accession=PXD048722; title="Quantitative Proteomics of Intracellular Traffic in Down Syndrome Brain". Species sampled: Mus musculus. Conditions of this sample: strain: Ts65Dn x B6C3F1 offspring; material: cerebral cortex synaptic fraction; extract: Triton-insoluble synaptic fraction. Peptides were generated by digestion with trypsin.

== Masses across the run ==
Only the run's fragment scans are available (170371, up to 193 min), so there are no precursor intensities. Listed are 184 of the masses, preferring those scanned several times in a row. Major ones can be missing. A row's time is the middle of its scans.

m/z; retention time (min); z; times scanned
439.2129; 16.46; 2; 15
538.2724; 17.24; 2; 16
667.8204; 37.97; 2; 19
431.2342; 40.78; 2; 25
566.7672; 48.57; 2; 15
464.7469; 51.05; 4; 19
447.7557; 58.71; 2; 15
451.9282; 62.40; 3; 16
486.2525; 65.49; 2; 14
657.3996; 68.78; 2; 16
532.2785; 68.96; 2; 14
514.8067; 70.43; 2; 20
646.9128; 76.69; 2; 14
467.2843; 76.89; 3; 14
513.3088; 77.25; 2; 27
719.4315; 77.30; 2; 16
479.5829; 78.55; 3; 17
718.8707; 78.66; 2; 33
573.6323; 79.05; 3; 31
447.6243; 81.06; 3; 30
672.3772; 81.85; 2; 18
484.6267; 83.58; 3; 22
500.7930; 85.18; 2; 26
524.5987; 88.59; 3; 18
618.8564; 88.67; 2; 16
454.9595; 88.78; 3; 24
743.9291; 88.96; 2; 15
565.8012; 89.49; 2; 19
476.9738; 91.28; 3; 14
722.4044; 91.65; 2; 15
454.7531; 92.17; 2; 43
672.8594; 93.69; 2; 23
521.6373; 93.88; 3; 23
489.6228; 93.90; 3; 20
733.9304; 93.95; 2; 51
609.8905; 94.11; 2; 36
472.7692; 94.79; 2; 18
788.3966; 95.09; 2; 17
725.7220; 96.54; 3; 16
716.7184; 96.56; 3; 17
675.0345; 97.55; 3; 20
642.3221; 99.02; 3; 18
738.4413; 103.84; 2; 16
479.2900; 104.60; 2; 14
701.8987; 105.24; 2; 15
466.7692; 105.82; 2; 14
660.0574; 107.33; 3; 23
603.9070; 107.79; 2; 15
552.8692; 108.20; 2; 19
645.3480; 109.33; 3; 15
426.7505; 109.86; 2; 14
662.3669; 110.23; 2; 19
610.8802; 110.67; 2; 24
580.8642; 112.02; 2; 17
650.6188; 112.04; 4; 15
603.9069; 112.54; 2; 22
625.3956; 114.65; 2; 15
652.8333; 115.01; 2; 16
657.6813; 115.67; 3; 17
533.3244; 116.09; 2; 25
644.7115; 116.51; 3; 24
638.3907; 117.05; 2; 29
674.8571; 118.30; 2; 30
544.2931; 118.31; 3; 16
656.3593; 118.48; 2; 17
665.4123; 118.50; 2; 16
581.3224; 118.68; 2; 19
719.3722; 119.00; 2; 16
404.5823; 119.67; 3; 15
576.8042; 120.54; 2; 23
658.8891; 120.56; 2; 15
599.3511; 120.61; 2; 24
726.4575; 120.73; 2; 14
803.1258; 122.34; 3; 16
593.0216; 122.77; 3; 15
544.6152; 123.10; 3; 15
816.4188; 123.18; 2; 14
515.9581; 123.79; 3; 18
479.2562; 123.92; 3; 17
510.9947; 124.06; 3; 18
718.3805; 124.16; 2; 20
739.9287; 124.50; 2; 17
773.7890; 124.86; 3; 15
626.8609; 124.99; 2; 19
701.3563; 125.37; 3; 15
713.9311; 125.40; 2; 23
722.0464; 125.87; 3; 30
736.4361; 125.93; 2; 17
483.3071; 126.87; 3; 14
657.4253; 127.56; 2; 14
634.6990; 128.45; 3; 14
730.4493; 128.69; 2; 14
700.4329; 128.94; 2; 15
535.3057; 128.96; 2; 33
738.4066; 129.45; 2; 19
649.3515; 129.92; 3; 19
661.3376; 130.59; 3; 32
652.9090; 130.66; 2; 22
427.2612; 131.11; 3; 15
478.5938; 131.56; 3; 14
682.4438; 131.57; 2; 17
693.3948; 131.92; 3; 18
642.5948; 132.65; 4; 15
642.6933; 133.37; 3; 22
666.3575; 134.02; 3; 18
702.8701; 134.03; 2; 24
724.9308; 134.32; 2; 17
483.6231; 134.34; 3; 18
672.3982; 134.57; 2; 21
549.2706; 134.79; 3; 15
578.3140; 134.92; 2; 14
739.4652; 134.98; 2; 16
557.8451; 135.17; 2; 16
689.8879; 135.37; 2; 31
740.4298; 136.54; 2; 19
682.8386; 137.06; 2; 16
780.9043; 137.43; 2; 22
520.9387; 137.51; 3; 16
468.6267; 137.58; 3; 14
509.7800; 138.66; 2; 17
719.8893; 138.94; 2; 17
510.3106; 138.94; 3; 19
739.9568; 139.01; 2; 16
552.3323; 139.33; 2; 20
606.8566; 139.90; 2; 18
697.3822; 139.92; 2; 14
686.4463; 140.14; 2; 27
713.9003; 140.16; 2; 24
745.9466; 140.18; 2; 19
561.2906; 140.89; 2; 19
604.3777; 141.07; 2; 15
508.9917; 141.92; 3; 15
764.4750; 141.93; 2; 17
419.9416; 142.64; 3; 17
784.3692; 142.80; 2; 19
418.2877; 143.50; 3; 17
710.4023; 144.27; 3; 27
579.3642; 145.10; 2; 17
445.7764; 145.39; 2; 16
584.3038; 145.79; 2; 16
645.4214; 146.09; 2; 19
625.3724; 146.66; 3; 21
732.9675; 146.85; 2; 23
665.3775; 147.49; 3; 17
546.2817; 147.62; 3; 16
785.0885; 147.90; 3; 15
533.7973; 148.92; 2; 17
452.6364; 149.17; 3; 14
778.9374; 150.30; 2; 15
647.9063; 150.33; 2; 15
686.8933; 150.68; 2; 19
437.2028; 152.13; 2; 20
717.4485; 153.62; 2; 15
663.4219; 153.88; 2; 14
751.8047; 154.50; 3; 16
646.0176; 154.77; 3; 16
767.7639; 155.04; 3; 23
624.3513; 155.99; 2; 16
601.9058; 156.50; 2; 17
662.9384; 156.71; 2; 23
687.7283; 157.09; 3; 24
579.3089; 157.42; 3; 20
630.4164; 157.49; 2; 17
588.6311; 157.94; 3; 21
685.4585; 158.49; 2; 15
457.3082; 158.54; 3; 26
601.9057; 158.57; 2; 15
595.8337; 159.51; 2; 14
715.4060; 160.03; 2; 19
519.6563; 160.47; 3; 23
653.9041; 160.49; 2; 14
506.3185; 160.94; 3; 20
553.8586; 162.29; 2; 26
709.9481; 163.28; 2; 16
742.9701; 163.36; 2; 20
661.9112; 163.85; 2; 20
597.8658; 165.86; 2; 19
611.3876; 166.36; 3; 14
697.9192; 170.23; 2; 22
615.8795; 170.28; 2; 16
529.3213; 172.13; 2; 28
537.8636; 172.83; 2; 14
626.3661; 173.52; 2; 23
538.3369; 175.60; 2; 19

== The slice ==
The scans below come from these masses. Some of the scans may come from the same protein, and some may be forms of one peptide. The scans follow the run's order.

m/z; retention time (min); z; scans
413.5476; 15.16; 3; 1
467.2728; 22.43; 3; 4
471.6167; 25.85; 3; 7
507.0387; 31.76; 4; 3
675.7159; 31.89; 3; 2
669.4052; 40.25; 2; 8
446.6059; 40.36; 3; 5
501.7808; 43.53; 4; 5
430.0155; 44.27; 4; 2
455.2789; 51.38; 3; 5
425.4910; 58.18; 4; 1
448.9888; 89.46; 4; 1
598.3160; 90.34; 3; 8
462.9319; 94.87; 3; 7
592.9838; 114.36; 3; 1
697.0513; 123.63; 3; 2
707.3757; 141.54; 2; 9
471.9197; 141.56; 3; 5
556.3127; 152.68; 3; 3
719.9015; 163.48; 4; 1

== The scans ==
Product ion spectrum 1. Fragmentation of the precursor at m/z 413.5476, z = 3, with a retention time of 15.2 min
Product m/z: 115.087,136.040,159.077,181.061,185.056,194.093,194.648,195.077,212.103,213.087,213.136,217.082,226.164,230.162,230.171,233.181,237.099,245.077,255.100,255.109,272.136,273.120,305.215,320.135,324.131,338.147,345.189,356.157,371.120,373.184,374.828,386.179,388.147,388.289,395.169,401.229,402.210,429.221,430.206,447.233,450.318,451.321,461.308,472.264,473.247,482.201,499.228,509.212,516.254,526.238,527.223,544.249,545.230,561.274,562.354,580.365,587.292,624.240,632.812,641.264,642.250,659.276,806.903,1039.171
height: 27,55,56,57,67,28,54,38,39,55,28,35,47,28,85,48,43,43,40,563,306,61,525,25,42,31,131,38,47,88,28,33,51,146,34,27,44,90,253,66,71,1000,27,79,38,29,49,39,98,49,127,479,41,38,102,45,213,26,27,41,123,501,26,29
Peak identities: {"int TG": 159.077, "int DE-CO": 217.082, "y1++": 226.164, "int DE": 245.077, "b2-NH3+": 255.109, "b2+": 272.136, "int TGN": 273.120, "cleaved tag": 305.215, "a3+": 345.189, "b3-NH3+": 356.157, "b3+": 373.184, "int TGND": 388.147, "a4+": 402.210, "int RTGN": 429.221, "b4+": 430.206, "y1+": 451.321, "a5+": 516.254, "b5-H2O+": 526.238, "b5-NH3+": 527.223, "b5+": 544.249, "y2-H2O+": 562.354, "y2+": 580.365, "b6-H2O+": 641.264, "b6-NH3+": 642.250, "b6+": 659.276}
Match: DRTGNDEK[TMTpro] [near certain]

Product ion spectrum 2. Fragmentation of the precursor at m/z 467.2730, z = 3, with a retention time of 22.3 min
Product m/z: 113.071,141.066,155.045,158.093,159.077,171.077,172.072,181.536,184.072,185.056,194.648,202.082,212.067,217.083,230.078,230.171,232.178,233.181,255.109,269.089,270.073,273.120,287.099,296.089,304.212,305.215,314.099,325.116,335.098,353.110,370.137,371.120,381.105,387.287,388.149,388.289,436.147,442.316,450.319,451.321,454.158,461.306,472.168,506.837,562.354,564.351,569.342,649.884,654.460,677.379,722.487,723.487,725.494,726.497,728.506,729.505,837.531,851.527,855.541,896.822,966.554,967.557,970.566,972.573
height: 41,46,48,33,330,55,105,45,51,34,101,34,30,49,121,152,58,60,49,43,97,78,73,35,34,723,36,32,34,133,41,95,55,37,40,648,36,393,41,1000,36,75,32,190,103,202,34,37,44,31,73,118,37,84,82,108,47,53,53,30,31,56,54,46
Peak identities: {"b2-H2O+": 141.066, "b2+": 159.077, "b3-H2O+": 255.109, "b3+": 273.120, "int GND": 287.099, "cleaved tag": 305.215, "b4-H2O+": 370.137, "b4-NH3+": 371.120, "b4+": 388.149, "y2++": 442.316, "y1+": 451.321, "y3++": 506.837, "y4++": 564.351, "y6++": 649.884, "int DEK[TMTpro]": 677.379}
Match: TGNDEK[TMTpro]K[TMTpro] [near certain]

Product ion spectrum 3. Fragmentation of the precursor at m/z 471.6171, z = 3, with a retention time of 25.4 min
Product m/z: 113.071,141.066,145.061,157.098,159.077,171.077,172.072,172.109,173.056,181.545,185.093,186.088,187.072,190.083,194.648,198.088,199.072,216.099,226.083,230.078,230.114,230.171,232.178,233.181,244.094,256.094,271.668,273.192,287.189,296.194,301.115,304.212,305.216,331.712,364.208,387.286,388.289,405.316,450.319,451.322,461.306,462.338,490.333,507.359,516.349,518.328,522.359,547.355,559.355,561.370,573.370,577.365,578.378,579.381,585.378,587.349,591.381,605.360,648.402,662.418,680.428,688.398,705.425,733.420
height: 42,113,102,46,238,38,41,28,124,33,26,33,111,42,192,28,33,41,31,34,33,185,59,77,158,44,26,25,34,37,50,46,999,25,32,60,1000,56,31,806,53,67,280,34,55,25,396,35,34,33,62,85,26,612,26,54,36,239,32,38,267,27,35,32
Peak identities: {"a3+": 216.099, "b3-H2O+": 226.083, "int TGA": 230.114, "b3+": 244.094, "b4+": 301.115, "cleaved tag": 305.216, "y4-H2O++": 331.712, "y1+": 451.322, "y2+": 522.359, "y3-H2O+": 561.370, "int GK[TMTpro]T-H2O": 573.370, "y3+": 579.381, "y6++": 585.378, "int GK[TMTpro]T": 591.381, "int DGK[TMTpro]": 605.360, "int GK[TMTpro]TG": 648.402, "y4-H2O+": 662.418, "y4+": 680.428, "a5+": 705.425, "b5+": 733.420}
Match: GADGK[TMTpro]TGAK[TMTpro] [near certain]

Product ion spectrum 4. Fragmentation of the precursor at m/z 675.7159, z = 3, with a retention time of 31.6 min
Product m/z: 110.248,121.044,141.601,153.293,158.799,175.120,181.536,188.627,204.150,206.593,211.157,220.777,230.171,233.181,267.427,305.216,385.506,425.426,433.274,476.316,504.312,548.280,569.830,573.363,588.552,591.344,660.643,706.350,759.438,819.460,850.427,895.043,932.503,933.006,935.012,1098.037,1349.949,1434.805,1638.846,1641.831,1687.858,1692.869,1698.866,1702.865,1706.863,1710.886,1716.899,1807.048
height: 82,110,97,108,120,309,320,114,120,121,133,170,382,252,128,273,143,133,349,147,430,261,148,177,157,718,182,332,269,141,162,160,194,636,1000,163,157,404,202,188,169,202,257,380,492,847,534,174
Peak identities: {"y1+": 175.120, "cleaved tag": 305.216, "b2+": 433.274, "a3+": 476.316, "b3+": 504.312, "y5+": 548.280, "y8++": 569.830, "b4+": 591.344, "y7+": 706.350, "b6+": 759.438, "y11+": 1434.805}
Match: [TMTpro]-GAASPAQK[TMTpro]GTSNATR [near certain]

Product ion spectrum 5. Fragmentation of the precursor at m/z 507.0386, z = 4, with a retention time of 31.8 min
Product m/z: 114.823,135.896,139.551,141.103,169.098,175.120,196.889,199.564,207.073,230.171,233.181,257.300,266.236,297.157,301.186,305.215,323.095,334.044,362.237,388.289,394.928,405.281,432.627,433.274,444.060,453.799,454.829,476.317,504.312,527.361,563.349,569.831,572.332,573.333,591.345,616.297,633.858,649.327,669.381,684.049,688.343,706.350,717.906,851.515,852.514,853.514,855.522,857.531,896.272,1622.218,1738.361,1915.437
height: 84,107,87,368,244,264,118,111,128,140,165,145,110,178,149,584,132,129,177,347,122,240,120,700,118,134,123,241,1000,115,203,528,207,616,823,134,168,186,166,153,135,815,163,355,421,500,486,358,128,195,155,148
The same neutral mass as scan 4, at another charge and at about the same time. Shared peaks include that scan's b2+, b3+, b4+, y1+, y7+ and y8++.
Peak identities: {"int PA-CO": 141.103, "int PA": 169.098, "y1+": 175.120, "int PAQ": 297.157, "cleaved tag": 305.215, "b1+": 362.237, "a2+": 405.281, "b2+": 433.274, "a3+": 476.317, "b3+": 504.312, "a4+": 563.349, "y8++": 569.831, "b4-H2O+": 573.333, "b4+": 591.345, "y9++": 633.858, "y6+": 649.327, "y10++": 669.381, "y7-H2O+": 688.343, "y7+": 706.350, "y11++": 717.906}
Match: [TMTpro]-GAASPAQK[TMTpro]GTSNATR [near certain]

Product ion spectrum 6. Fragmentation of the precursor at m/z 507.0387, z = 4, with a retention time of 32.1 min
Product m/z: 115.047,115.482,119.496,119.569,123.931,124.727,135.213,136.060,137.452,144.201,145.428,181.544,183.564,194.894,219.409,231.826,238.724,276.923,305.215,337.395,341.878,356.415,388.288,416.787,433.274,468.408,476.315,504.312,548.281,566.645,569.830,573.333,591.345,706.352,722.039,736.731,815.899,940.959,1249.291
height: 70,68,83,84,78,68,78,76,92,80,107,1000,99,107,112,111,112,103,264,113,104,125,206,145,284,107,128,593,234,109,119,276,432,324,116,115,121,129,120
The same neutral mass as scan 4, at another charge and at about the same time. Recurring here: scan 4's b2+, b3+, b4+, y5+, y7+ and y8++.
Peak identities: {"cleaved tag": 305.215, "b2+": 433.274, "a3+": 476.315, "b3+": 504.312, "y5+": 548.281, "y8++": 569.830, "b4-H2O+": 573.333, "b4+": 591.345, "y7+": 706.352}
Match: [TMTpro]-GAASPAQK[TMTpro]GTSNATR [very likely]

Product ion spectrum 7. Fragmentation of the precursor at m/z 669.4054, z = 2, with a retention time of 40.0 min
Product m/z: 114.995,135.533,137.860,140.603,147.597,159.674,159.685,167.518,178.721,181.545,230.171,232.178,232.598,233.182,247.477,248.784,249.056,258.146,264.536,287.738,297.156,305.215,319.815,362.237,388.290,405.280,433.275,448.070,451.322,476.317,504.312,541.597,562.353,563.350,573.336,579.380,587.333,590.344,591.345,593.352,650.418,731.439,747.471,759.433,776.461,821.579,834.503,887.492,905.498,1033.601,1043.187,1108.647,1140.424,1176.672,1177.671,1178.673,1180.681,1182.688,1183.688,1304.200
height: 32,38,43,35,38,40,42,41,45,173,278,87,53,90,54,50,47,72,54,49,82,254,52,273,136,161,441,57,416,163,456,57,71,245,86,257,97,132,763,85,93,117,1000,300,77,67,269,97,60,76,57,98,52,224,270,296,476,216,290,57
Relative to scan 5, the neutral mass is about 687.33 Da lighter. The peaks in common include scan 5's b1+, b2+, b3+ and b4+.
Peak identities: {"int PAQ": 297.156, "cleaved tag": 305.215, "b1+": 362.237, "a2+": 405.280, "b2+": 433.275, "y1+": 451.322, "a3+": 476.317, "b3+": 504.312, "y2-NH3+": 562.353, "a4+": 563.350, "b4-H2O+": 573.336, "y2+": 579.380, "b4+": 591.345, "y3+": 650.418, "a6+": 731.439, "y4+": 747.471, "b6+": 759.433, "y5+": 834.503, "b7+": 887.492}
Match: [TMTpro]-GAASPAQK[TMTpro] [near certain]

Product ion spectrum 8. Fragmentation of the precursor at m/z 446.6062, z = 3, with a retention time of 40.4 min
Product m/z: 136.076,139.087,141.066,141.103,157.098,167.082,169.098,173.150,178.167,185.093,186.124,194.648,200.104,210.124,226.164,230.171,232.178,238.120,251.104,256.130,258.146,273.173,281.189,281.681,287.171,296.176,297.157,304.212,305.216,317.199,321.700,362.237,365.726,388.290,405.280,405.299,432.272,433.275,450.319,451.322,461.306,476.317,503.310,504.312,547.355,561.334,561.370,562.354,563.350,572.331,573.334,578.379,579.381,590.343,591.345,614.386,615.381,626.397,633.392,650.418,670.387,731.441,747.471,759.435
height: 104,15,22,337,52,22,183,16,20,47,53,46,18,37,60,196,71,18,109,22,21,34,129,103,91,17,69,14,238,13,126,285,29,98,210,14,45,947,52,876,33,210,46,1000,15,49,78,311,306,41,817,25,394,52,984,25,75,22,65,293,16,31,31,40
Same neutral mass as scan 7, at another charge and at about the same time. The peaks in common include scan 7's b2+, b3+, b4+, b6+, y1+, y2+, y3+ and y4+.
Peak identities: {"int PA-CO": 141.103, "int SP-CO": 157.098, "int SP-H2O": 167.082, "int PA": 169.098, "int SP": 185.093, "int AQ": 200.104, "y1++": 226.164, "int ASP-H2O": 238.120, "int ASP": 256.130, "y2-NH3++": 281.681, "int PAQ": 297.157, "cleaved tag": 305.216, "y3-NH3++": 317.199, "b1+": 362.237, "y4-NH3++": 365.726, "a2+": 405.280, "b2+": 433.275, "y1+": 451.322, "a3+": 476.317, "b3+": 504.312, "y2-H2O+": 561.370, "y2-NH3+": 562.354, "a4+": 563.350, "b4-H2O+": 573.334, "y2+": 579.381, "b4+": 591.345, "y3-NH3+": 633.392, "y3+": 650.418, "b5-H2O+": 670.387, "a6+": 731.441, "y4+": 747.471, "b6+": 759.435}
Match: [TMTpro]-GAASPAQK[TMTpro] [near certain]

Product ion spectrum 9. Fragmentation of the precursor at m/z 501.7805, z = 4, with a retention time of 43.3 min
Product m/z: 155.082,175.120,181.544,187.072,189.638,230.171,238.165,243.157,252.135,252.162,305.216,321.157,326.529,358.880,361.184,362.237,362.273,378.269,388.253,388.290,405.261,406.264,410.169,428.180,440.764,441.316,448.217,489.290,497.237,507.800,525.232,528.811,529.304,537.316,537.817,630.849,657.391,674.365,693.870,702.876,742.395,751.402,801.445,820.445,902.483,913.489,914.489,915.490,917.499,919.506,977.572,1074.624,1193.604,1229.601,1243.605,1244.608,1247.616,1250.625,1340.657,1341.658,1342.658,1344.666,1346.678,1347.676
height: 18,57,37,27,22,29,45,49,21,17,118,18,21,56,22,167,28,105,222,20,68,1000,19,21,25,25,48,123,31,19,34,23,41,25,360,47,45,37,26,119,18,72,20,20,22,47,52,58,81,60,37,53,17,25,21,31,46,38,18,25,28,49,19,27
Peak identities: {"int PG": 155.082, "y1+": 175.120, "int GE": 187.072, "int PPG": 252.135, "cleaved tag": 305.216, "y6+++": 326.529, "y7+++": 358.880, "y3+": 361.184, "a1+": 378.269, "b1+": 406.264, "int PGSGE": 428.180, "y5++": 440.764, "y4+": 448.217, "y6++": 489.290, "int PPGSGE": 525.232, "y7-H2O++": 528.811, "y7-NH3++": 529.304, "y7++": 537.817, "y9++": 630.849, "b4+": 657.391, "y10++": 674.365, "y11-H2O++": 693.870, "y11++": 702.876, "y12-H2O++": 742.395, "y12++": 751.402, "b6+": 801.445, "y6+": 977.572, "y7+": 1074.624}
Match: [TMTpro]-TPPGSGEPPK[TMTpro]SGER [near certain]

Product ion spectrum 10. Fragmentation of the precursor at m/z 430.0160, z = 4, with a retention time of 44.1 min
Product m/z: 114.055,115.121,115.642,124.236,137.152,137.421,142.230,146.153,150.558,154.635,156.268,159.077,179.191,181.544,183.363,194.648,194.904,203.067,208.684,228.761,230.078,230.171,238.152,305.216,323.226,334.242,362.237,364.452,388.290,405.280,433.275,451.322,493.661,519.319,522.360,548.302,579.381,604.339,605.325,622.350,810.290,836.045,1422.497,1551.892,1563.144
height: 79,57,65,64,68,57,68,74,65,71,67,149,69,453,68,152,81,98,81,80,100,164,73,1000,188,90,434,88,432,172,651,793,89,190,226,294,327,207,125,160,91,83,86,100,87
Relative to scan 3, the neutral mass is about 304.21 Da heavier. Recurring here: that scan's y1+, y2+ and y3+. Moved by the same mass: scan 3's b3+ to 548.302, b4+ to 605.325.
Peak identities: {"int TG": 159.077, "cleaved tag": 305.216, "a1+": 334.242, "b1+": 362.237, "a2+": 405.280, "b2+": 433.275, "y1+": 451.322, "b5++": 519.319, "y2+": 522.360, "b3+": 548.302, "y3+": 579.381, "b4+": 605.325}
Match: [TMTpro]-GADGK[TMTpro]TGAK[TMTpro] [near certain]

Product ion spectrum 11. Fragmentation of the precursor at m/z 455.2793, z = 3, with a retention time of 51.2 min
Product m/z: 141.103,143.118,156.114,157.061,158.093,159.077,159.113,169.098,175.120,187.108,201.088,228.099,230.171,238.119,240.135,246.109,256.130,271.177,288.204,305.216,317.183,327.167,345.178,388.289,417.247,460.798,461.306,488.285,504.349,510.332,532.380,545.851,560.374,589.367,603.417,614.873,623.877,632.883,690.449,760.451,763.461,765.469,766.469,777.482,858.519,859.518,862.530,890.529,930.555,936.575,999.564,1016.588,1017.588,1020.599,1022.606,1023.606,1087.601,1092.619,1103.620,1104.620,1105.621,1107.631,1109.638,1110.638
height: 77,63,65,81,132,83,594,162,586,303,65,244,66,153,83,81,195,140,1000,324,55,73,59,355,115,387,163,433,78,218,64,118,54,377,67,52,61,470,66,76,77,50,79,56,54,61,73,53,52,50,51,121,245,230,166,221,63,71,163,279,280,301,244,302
Peak identities: {"y1-NH3+": 158.093, "int SA": 159.077, "a2+": 159.113, "b2-H2O+": 169.098, "y1+": 175.120, "b2+": 187.108, "int AE": 201.088, "int SSA-H2O": 228.099, "int SSA": 246.109, "b3-H2O+": 256.130, "y2-NH3+": 271.177, "y2+": 288.204, "cleaved tag": 305.216, "a4+": 317.183, "b4-H2O+": 327.167, "b4+": 345.178, "y3+": 417.247, "y5++": 460.798, "y4+": 488.285, "int K[TMTpro]A": 504.349, "y6++": 510.332, "int VK[TMTpro]": 532.380, "y7++": 545.851, "y8++": 589.367, "int AVK[TMTpro]": 603.417, "y9-H2O++": 623.877, "y9++": 632.883, "int SAVK[TMTpro]": 690.449, "b6-NH3+": 859.518, "b7-NH3+": 930.555}
Match: VSSAVK[TMTpro]AELR [near certain]

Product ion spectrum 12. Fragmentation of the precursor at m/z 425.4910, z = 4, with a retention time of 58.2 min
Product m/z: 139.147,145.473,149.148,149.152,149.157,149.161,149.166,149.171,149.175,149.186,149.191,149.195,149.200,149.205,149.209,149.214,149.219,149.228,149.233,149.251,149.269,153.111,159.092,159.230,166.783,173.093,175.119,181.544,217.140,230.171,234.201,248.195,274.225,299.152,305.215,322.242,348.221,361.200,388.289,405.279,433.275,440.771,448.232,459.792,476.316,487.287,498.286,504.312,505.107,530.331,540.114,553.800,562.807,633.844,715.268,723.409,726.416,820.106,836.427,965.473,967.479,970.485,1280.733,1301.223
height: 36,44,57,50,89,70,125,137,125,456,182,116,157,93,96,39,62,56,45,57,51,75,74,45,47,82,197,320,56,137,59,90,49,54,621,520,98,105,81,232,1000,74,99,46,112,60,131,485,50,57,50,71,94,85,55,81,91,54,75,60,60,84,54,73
Peak identities: {"W immonium": 159.092, "y1+": 175.119, "cleaved tag": 305.215, "y2+": 361.200, "a1+": 405.279, "b1+": 433.275, "y4++": 440.771, "y3+": 448.232, "a2+": 476.316, "b2-NH3+": 487.287, "y5++": 498.286, "b2+": 504.312, "y6-H2O++": 553.800, "y6++": 562.807, "y8++": 633.844}
Match: [TMTpro]-QAAEDK[TMTpro]SWR [near certain]

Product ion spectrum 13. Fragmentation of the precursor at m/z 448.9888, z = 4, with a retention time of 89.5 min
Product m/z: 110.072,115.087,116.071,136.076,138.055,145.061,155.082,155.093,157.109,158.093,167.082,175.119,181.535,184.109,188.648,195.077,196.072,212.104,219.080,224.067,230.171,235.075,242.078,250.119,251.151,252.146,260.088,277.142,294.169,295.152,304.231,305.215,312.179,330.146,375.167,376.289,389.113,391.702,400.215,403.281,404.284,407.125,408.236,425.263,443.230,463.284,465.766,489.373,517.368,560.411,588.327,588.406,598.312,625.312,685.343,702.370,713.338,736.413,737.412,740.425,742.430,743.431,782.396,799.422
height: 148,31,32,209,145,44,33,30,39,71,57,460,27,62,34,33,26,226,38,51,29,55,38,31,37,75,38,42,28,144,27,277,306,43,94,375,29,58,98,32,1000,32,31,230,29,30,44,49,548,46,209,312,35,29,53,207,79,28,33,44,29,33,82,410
Peak identities: {"H immonium": 110.072, "Y immonium": 136.076, "int SG": 145.061, "y1-H2O+": 157.109, "y1-NH3+": 158.093, "y1+": 175.119, "int PN-CO": 184.109, "int PN": 212.104, "int AM[Oxidation]": 219.080, "int M[Oxidation]S": 235.075, "int SGD-H2O": 242.078, "int LH": 251.151, "int SGD": 260.088, "y2-H2O+": 294.169, "y2-NH3+": 295.152, "cleaved tag": 305.215, "y2+": 312.179, "int PNY": 375.167, "a1+": 376.289, "y6-NH3++": 391.702, "y6++": 400.215, "b1+": 404.284, "int M[Oxidation]SGD": 407.125, "y3-NH3+": 408.236, "y3+": 425.263, "a2+": 489.373, "b2+": 517.368, "a3+": 560.411, "y4+": 588.327, "b3+": 588.406, "int PNYLH": 625.312, "y5-NH3+": 685.343, "y5+": 702.370, "y6-NH3+": 782.396, "y6+": 799.422}
Match: [TMTpro]-VLAM[Oxidation]SGDPNYLHR [near certain]

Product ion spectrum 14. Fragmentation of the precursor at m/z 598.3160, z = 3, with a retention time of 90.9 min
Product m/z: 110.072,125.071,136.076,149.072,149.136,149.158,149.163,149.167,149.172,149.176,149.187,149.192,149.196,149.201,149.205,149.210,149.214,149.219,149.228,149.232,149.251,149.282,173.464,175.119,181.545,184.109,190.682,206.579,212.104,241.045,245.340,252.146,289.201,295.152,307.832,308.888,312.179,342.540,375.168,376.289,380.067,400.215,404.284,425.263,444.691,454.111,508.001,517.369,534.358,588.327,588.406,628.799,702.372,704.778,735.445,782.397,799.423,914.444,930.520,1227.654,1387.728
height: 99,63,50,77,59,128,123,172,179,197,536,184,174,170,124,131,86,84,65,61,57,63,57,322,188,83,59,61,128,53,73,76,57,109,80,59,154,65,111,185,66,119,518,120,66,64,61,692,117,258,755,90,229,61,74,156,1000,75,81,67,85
Same neutral mass as scan 13, at another charge. Recurring here: that scan's b3+, y1+, y2+, y3+, y4+, y5+, y6+ and y6++.
Peak identities: {"H immonium": 110.072, "Y immonium": 136.076, "y1+": 175.119, "int PN-CO": 184.109, "int PN": 212.104, "y2-NH3+": 295.152, "y2+": 312.179, "int PNY": 375.168, "a1+": 376.289, "y6++": 400.215, "b1+": 404.284, "y3+": 425.263, "b2+": 517.369, "y4+": 588.327, "b3+": 588.406, "y5+": 702.372, "b4+": 735.445, "y6-NH3+": 782.397, "y6+": 799.423, "y7+": 914.444, "b7-CH4SO+": 930.520}
Match: [TMTpro]-VLAM[Oxidation]SGDPNYLHR [near certain]

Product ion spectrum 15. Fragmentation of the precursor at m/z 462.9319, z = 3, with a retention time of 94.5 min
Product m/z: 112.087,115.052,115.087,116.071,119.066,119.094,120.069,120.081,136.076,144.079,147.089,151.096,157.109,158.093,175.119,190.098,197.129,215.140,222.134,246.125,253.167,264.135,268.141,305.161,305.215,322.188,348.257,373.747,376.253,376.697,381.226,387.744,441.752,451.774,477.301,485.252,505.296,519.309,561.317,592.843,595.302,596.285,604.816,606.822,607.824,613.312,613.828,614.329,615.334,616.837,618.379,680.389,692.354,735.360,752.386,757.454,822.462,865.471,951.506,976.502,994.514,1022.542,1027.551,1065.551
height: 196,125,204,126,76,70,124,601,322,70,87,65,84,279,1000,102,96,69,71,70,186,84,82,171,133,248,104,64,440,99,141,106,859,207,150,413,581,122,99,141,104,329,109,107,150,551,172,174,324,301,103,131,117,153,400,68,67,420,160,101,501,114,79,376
Peak identities: {"R-NH3 immonium": 112.087, "F immonium": 120.081, "Y immonium": 136.076, "y1-H2O+": 157.109, "y1-NH3+": 158.093, "y1+": 175.119, "y2-NH3+": 305.161, "cleaved tag": 305.215, "y2+": 322.188, "a1+": 348.257, "b1+": 376.253, "y5-NH3++": 376.697, "b4++": 387.744, "y6++": 441.752, "b5++": 451.774, "a2+": 477.301, "y3+": 485.252, "b2+": 505.296, "int LRQY": 561.317, "y4-H2O+": 595.302, "y4-NH3+": 596.285, "y4+": 613.312, "b3+": 618.379, "y5-NH3+": 752.386, "b4-NH3+": 757.454, "y6-NH3+": 865.471, "y7-NH3+": 994.514}
Match: [TMTpro]-AELRQYFR [near certain]

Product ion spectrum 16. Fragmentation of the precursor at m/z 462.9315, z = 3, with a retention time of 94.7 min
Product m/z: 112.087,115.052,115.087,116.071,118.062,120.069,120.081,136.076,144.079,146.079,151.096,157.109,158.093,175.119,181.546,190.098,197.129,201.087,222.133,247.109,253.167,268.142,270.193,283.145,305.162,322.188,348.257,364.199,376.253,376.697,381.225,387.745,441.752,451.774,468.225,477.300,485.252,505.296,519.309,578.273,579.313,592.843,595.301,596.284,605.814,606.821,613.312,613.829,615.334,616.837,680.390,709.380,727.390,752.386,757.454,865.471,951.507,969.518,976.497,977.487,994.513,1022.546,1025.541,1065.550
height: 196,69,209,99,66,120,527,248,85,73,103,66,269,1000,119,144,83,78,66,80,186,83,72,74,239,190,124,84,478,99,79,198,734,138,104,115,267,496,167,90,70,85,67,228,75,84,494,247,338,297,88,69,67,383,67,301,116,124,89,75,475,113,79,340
The same precursor as scan 15 and at about the same time. Shared peaks include that scan's b2+, b4++, b5++, y1+, y2+, y3+, y4+ and y6++.
Peak identities: {"R-NH3 immonium": 112.087, "F immonium": 120.081, "Y immonium": 136.076, "y1-H2O+": 157.109, "y1-NH3+": 158.093, "y1+": 175.119, "int LR": 270.193, "y2-NH3+": 305.162, "y2+": 322.188, "a1+": 348.257, "b1+": 376.253, "y5-NH3++": 376.697, "b4++": 387.745, "y6++": 441.752, "b5++": 451.774, "y3-NH3+": 468.225, "a2+": 477.300, "y3+": 485.252, "b2+": 505.296, "y4-H2O+": 595.301, "y4-NH3+": 596.284, "y4+": 613.312, "y5-NH3+": 752.386, "b4-NH3+": 757.454, "y6-NH3+": 865.471, "y7-NH3+": 994.513}
Match: [TMTpro]-AELRQYFR [near certain]

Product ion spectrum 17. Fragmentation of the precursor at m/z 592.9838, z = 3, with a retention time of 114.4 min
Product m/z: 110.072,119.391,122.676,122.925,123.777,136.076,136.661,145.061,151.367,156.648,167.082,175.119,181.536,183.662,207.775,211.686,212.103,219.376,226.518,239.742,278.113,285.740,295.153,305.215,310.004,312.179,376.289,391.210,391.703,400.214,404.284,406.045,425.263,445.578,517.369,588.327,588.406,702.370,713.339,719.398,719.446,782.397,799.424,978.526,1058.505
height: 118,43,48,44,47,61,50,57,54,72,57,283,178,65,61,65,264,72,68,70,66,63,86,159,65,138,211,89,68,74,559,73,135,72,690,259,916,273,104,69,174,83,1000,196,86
Relative to scan 13, the neutral mass is about 16.00 Da lighter. Shared peaks include scan 13's b3+, y1+, y2+, y3+, y4+, y5+, y6+ and y6++.
Peak identities: {"H immonium": 110.072, "Y immonium": 136.076, "int SG": 145.061, "y1+": 175.119, "int PN": 212.103, "int NY": 278.113, "y2-NH3+": 295.153, "cleaved tag": 305.215, "y2+": 312.179, "a1+": 376.289, "y6-NH3++": 391.703, "y6++": 400.214, "b1+": 404.284, "y3+": 425.263, "b2+": 517.369, "y4+": 588.327, "b3+": 588.406, "y5+": 702.370, "b4+": 719.446, "y6-NH3+": 782.397, "y6+": 799.424, "b7+": 978.526, "y9+": 1058.505}
Match: [TMTpro]-VLAMSGDPNYLHR [near certain]

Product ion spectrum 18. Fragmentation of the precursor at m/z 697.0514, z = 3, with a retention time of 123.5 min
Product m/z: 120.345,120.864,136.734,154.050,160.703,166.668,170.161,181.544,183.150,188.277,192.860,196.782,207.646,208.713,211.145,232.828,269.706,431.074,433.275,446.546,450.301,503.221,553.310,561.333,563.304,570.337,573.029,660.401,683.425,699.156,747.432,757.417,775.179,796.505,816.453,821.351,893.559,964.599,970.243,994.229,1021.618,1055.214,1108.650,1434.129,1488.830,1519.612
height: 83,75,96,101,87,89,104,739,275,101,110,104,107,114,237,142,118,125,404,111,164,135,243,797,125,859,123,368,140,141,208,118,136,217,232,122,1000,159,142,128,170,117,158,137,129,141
Peak identities: {"int PL-CO": 183.150, "int PL": 211.145, "b1+": 433.275, "y5-NH3+": 553.310, "b2+": 561.333, "y5+": 570.337, "b3+": 660.401, "y6+": 683.425, "b4+": 747.432, "y7+": 796.505, "b5-H2O+": 816.453, "y8+": 893.559, "y9+": 964.599, "y10+": 1021.618, "y11+": 1108.650}
Match: [TMTpro]-QQVSSM[Oxidation]SGAPLLPQGLR [near certain]

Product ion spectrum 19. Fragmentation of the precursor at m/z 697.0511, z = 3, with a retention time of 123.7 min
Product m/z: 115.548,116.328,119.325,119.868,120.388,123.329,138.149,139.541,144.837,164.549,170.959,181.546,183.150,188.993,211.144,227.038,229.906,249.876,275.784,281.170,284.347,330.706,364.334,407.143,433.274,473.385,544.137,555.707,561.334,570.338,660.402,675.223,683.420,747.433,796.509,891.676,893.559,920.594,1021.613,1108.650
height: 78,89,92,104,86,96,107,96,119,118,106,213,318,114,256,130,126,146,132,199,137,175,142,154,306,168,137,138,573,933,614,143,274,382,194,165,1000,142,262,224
Same precursor as scan 18 and at about the same time. Shared peaks include scan 18's b3+, b4+, y5+, y6+, y7+, y8+, y10+ and y11+.
Peak identities: {"int PL-CO": 183.150, "int PL": 211.144, "b1+": 433.274, "b2+": 561.334, "y5+": 570.338, "b3+": 660.402, "y6+": 683.420, "b4+": 747.433, "y7+": 796.509, "y8+": 893.559, "y10+": 1021.613, "y11+": 1108.650}
Match: [TMTpro]-QQVSSM[Oxidation]SGAPLLPQGLR [near certain]

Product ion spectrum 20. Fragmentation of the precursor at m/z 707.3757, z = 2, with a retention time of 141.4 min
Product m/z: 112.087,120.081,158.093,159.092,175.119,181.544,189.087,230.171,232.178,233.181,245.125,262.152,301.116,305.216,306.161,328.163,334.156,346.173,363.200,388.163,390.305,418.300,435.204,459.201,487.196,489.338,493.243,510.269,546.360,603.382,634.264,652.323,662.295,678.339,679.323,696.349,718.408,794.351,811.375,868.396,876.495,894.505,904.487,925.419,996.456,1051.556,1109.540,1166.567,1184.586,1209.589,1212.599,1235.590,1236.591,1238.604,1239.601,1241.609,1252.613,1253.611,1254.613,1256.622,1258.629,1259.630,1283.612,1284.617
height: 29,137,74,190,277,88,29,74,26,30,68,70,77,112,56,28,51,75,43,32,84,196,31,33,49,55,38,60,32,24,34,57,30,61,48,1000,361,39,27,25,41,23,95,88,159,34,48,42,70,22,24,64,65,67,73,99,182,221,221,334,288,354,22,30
Peak identities: {"R-NH3 immonium": 112.087, "F immonium": 120.081, "y1-NH3+": 158.093, "W immonium": 159.092, "y1+": 175.119, "int TS": 189.087, "y2-NH3+": 245.125, "y2+": 262.152, "int AGGD": 301.116, "cleaved tag": 305.216, "int WF-CO": 306.161, "int WF": 334.156, "y3-NH3+": 346.173, "y3+": 363.200, "a1+": 390.305, "b1+": 418.300, "int WFT": 435.204, "b2+": 489.338, "y4-NH3+": 493.243, "y4+": 510.269, "b3+": 546.360, "b4+": 603.382, "y5-H2O+": 678.339, "y5-NH3+": 679.323, "y5+": 696.349, "b5+": 718.408, "y6-NH3+": 794.351, "y6+": 811.375, "y7+": 868.396, "a6+": 876.495, "b6+": 904.487, "y8+": 925.419, "y9+": 996.456, "b7+": 1051.556}
Match: [TMTpro]-LAGGDWFTSR [near certain]

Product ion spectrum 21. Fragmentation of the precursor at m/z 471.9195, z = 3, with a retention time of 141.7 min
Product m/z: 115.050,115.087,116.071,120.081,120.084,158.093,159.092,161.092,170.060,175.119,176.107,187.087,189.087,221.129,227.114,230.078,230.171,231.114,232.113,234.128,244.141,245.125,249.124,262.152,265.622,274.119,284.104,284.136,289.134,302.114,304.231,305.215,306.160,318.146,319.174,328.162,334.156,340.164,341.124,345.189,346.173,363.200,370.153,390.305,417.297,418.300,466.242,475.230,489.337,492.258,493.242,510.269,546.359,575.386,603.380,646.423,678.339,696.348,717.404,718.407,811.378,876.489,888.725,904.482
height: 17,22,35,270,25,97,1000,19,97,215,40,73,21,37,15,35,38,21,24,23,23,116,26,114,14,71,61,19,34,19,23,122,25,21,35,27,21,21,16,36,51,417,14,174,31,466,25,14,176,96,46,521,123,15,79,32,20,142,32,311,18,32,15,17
The same neutral mass as scan 20, in a different charge state and at about the same time. The peaks in common include scan 20's b5+, b6+, y1+, y2+, y3+, y4+, y5+ and y6+.
Peak identities: {"int GG": 115.050, "F immonium": 120.081, "y1-NH3+": 158.093, "W immonium": 159.092, "int TS-CO": 161.092, "y1+": 175.119, "int TS": 189.087, "int FT-CO": 221.129, "int GGD": 230.078, "int FT-H2O": 231.114, "y2-H2O+": 244.141, "y2-NH3+": 245.125, "int FT": 249.124, "y2+": 262.152, "int DW-CO": 274.119, "int DW": 302.114, "cleaved tag": 305.215, "int WF-CO": 306.160, "int WF": 334.156, "y5-NH3++": 340.164, "y3-H2O+": 345.189, "y3-NH3+": 346.173, "y3+": 363.200, "a1+": 390.305, "b1+": 418.300, "p-NH3+++": 466.242, "b2+": 489.337, "y4-H2O+": 492.258, "y4-NH3+": 493.242, "y4+": 510.269, "b3+": 546.359, "a4+": 575.386, "b4+": 603.380, "y5-H2O+": 678.339, "y5+": 696.348, "b5+": 718.407, "y6+": 811.378, "a6+": 876.489, "b6+": 904.482}
Match: [TMTpro]-LAGGDWFTSR [near certain]

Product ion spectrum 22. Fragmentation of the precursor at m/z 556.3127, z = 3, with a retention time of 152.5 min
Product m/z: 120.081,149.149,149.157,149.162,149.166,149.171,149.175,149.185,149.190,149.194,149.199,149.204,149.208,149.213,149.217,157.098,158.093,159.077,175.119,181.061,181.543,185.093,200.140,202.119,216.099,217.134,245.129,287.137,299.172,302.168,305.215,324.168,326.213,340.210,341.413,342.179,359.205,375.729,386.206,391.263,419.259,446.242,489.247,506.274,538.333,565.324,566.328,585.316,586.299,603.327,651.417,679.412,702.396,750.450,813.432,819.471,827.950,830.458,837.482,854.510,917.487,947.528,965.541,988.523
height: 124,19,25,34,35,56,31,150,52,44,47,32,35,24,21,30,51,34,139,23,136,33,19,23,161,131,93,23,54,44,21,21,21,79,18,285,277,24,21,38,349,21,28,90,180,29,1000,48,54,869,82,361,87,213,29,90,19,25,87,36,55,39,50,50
Peak identities: {"F immonium": 120.081, "int PS-CO": 157.098, "y1-NH3+": 158.093, "int AS": 159.077, "y1+": 175.119, "int PS": 185.093, "int SQ": 216.099, "y2-NH3+": 245.129, "int ASQ": 287.137, "y5++": 302.168, "cleaved tag": 305.215, "y3-NH3+": 342.179, "y3+": 359.205, "int ASQV": 386.206, "a1+": 391.263, "b1+": 419.259, "y4-NH3+": 489.247, "y4+": 506.274, "a2+": 538.333, "b2+": 566.328, "y5-H2O+": 585.316, "y5-NH3+": 586.299, "y5+": 603.327, "a3+": 651.417, "b3+": 679.412, "y6+": 702.396, "b4+": 750.450, "y7-NH3+": 813.432, "b5-H2O+": 819.471, "y7+": 830.458, "b5+": 837.482, "y8+": 917.487, "b6-H2O+": 947.528, "b6+": 965.541, "y9+": 988.523}
Match: [TMTpro]-NFLASQVPFPSR [near certain]

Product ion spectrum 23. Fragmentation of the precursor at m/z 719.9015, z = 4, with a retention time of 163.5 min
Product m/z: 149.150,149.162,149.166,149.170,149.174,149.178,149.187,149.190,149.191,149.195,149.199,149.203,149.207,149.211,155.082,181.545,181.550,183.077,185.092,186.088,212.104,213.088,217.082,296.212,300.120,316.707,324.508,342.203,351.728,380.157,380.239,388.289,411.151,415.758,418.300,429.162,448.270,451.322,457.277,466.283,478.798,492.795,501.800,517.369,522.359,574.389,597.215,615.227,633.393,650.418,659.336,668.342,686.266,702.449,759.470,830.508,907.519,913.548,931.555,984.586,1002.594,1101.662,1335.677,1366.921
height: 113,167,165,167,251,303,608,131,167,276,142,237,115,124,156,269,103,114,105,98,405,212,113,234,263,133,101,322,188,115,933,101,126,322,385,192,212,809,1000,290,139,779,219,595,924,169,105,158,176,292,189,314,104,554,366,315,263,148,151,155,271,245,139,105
Peak identities: {"int PDS": 300.120, "int LLD": 342.203, "b1+": 418.300, "int PDSE": 429.162, "y1+": 451.322, "b2+": 517.369, "y2+": 522.359, "b3+": 574.389, "int PDSEGE": 615.227, "y3-NH3+": 633.393, "y3+": 650.418, "y10-H2O++": 659.336, "y10++": 668.342, "b4+": 702.449, "b5+": 759.470, "b6+": 830.508, "y6+": 907.519, "b7-H2O+": 913.548, "b7+": 931.555, "b8-H2O+": 984.586, "b8+": 1002.594, "b9+": 1101.662, "y10+": 1335.677}
Match: [TMTpro]-LVGQGATAVLLDVPDSEGEAQAK[TMTpro] [near certain]

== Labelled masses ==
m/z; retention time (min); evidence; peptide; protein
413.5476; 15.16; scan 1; DRTGNDEK[TMTpro]; Mapt
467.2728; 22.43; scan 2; TGNDEK[TMTpro]K[TMTpro]; Mapt
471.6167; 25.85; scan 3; GADGK[TMTpro]TGAK[TMTpro]; Mapt
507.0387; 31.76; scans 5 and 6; [TMTpro]-GAASPAQK[TMTpro]GTSNATR; Mapt
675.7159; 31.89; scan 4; [TMTpro]-GAASPAQK[TMTpro]GTSNATR; Mapt
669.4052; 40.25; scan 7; [TMTpro]-GAASPAQK[TMTpro]; Mapt
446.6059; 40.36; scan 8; [TMTpro]-GAASPAQK[TMTpro]; Mapt
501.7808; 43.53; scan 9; [TMTpro]-TPPGSGEPPK[TMTpro]SGER; Mapt
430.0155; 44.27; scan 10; [TMTpro]-GADGK[TMTpro]TGAK[TMTpro]; Mapt
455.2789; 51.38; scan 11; VSSAVK[TMTpro]AELR; Ppp2r1a
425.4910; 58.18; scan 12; [TMTpro]-QAAEDK[TMTpro]SWR; Ppp2r1a (or a close relative)
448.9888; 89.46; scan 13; [TMTpro]-VLAM[Oxidation]SGDPNYLHR; Ppp2r1a
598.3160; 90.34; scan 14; [TMTpro]-VLAM[Oxidation]SGDPNYLHR; Ppp2r1a
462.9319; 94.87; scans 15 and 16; [TMTpro]-AELRQYFR; Ppp2r1a
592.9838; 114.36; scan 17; [TMTpro]-VLAMSGDPNYLHR; Ppp2r1a
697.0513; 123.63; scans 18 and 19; [TMTpro]-QQVSSM[Oxidation]SGAPLLPQGLR; Mapt
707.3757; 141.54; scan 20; [TMTpro]-LAGGDWFTSR; Ppp2r1a
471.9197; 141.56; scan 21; [TMTpro]-LAGGDWFTSR; Ppp2r1a
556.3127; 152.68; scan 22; [TMTpro]-NFLASQVPFPSR; Hsd17b10
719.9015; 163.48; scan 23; [TMTpro]-LVGQGATAVLLDVPDSEGEAQAK[TMTpro]; Hsd17b10

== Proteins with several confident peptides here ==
- Scans 1, 2, 3, 4, 5, 6, 7, 8, 9, 10, 18 and 19: 7 peptides of Microtubule-associated protein tau (Mapt, P10637). These scans cover residues 131-147, 357-365, 434-442, 448-462 and 473-486 of its 733 residues.
- Scans 11, 12, 13, 14, 15, 16, 17, 20 and 21: 5 peptides of Serine/threonine-protein phosphatase 2A 65 kDa regulatory subunit A alpha isoform (Ppp2r1a, Q76MZ3). These scans cover residues 135-144, 158-171, 250-258 and 486-498 of its 589 residues. 1 of the peptides could also come from a close relative.
- Scans 22 and 23: 2 peptides of 3-hydroxyacyl-CoA dehydrogenase type-2 (Hsd17b10, A2AFQ2). These scans cover residues 30-52 and 225-236 of its 271 residues.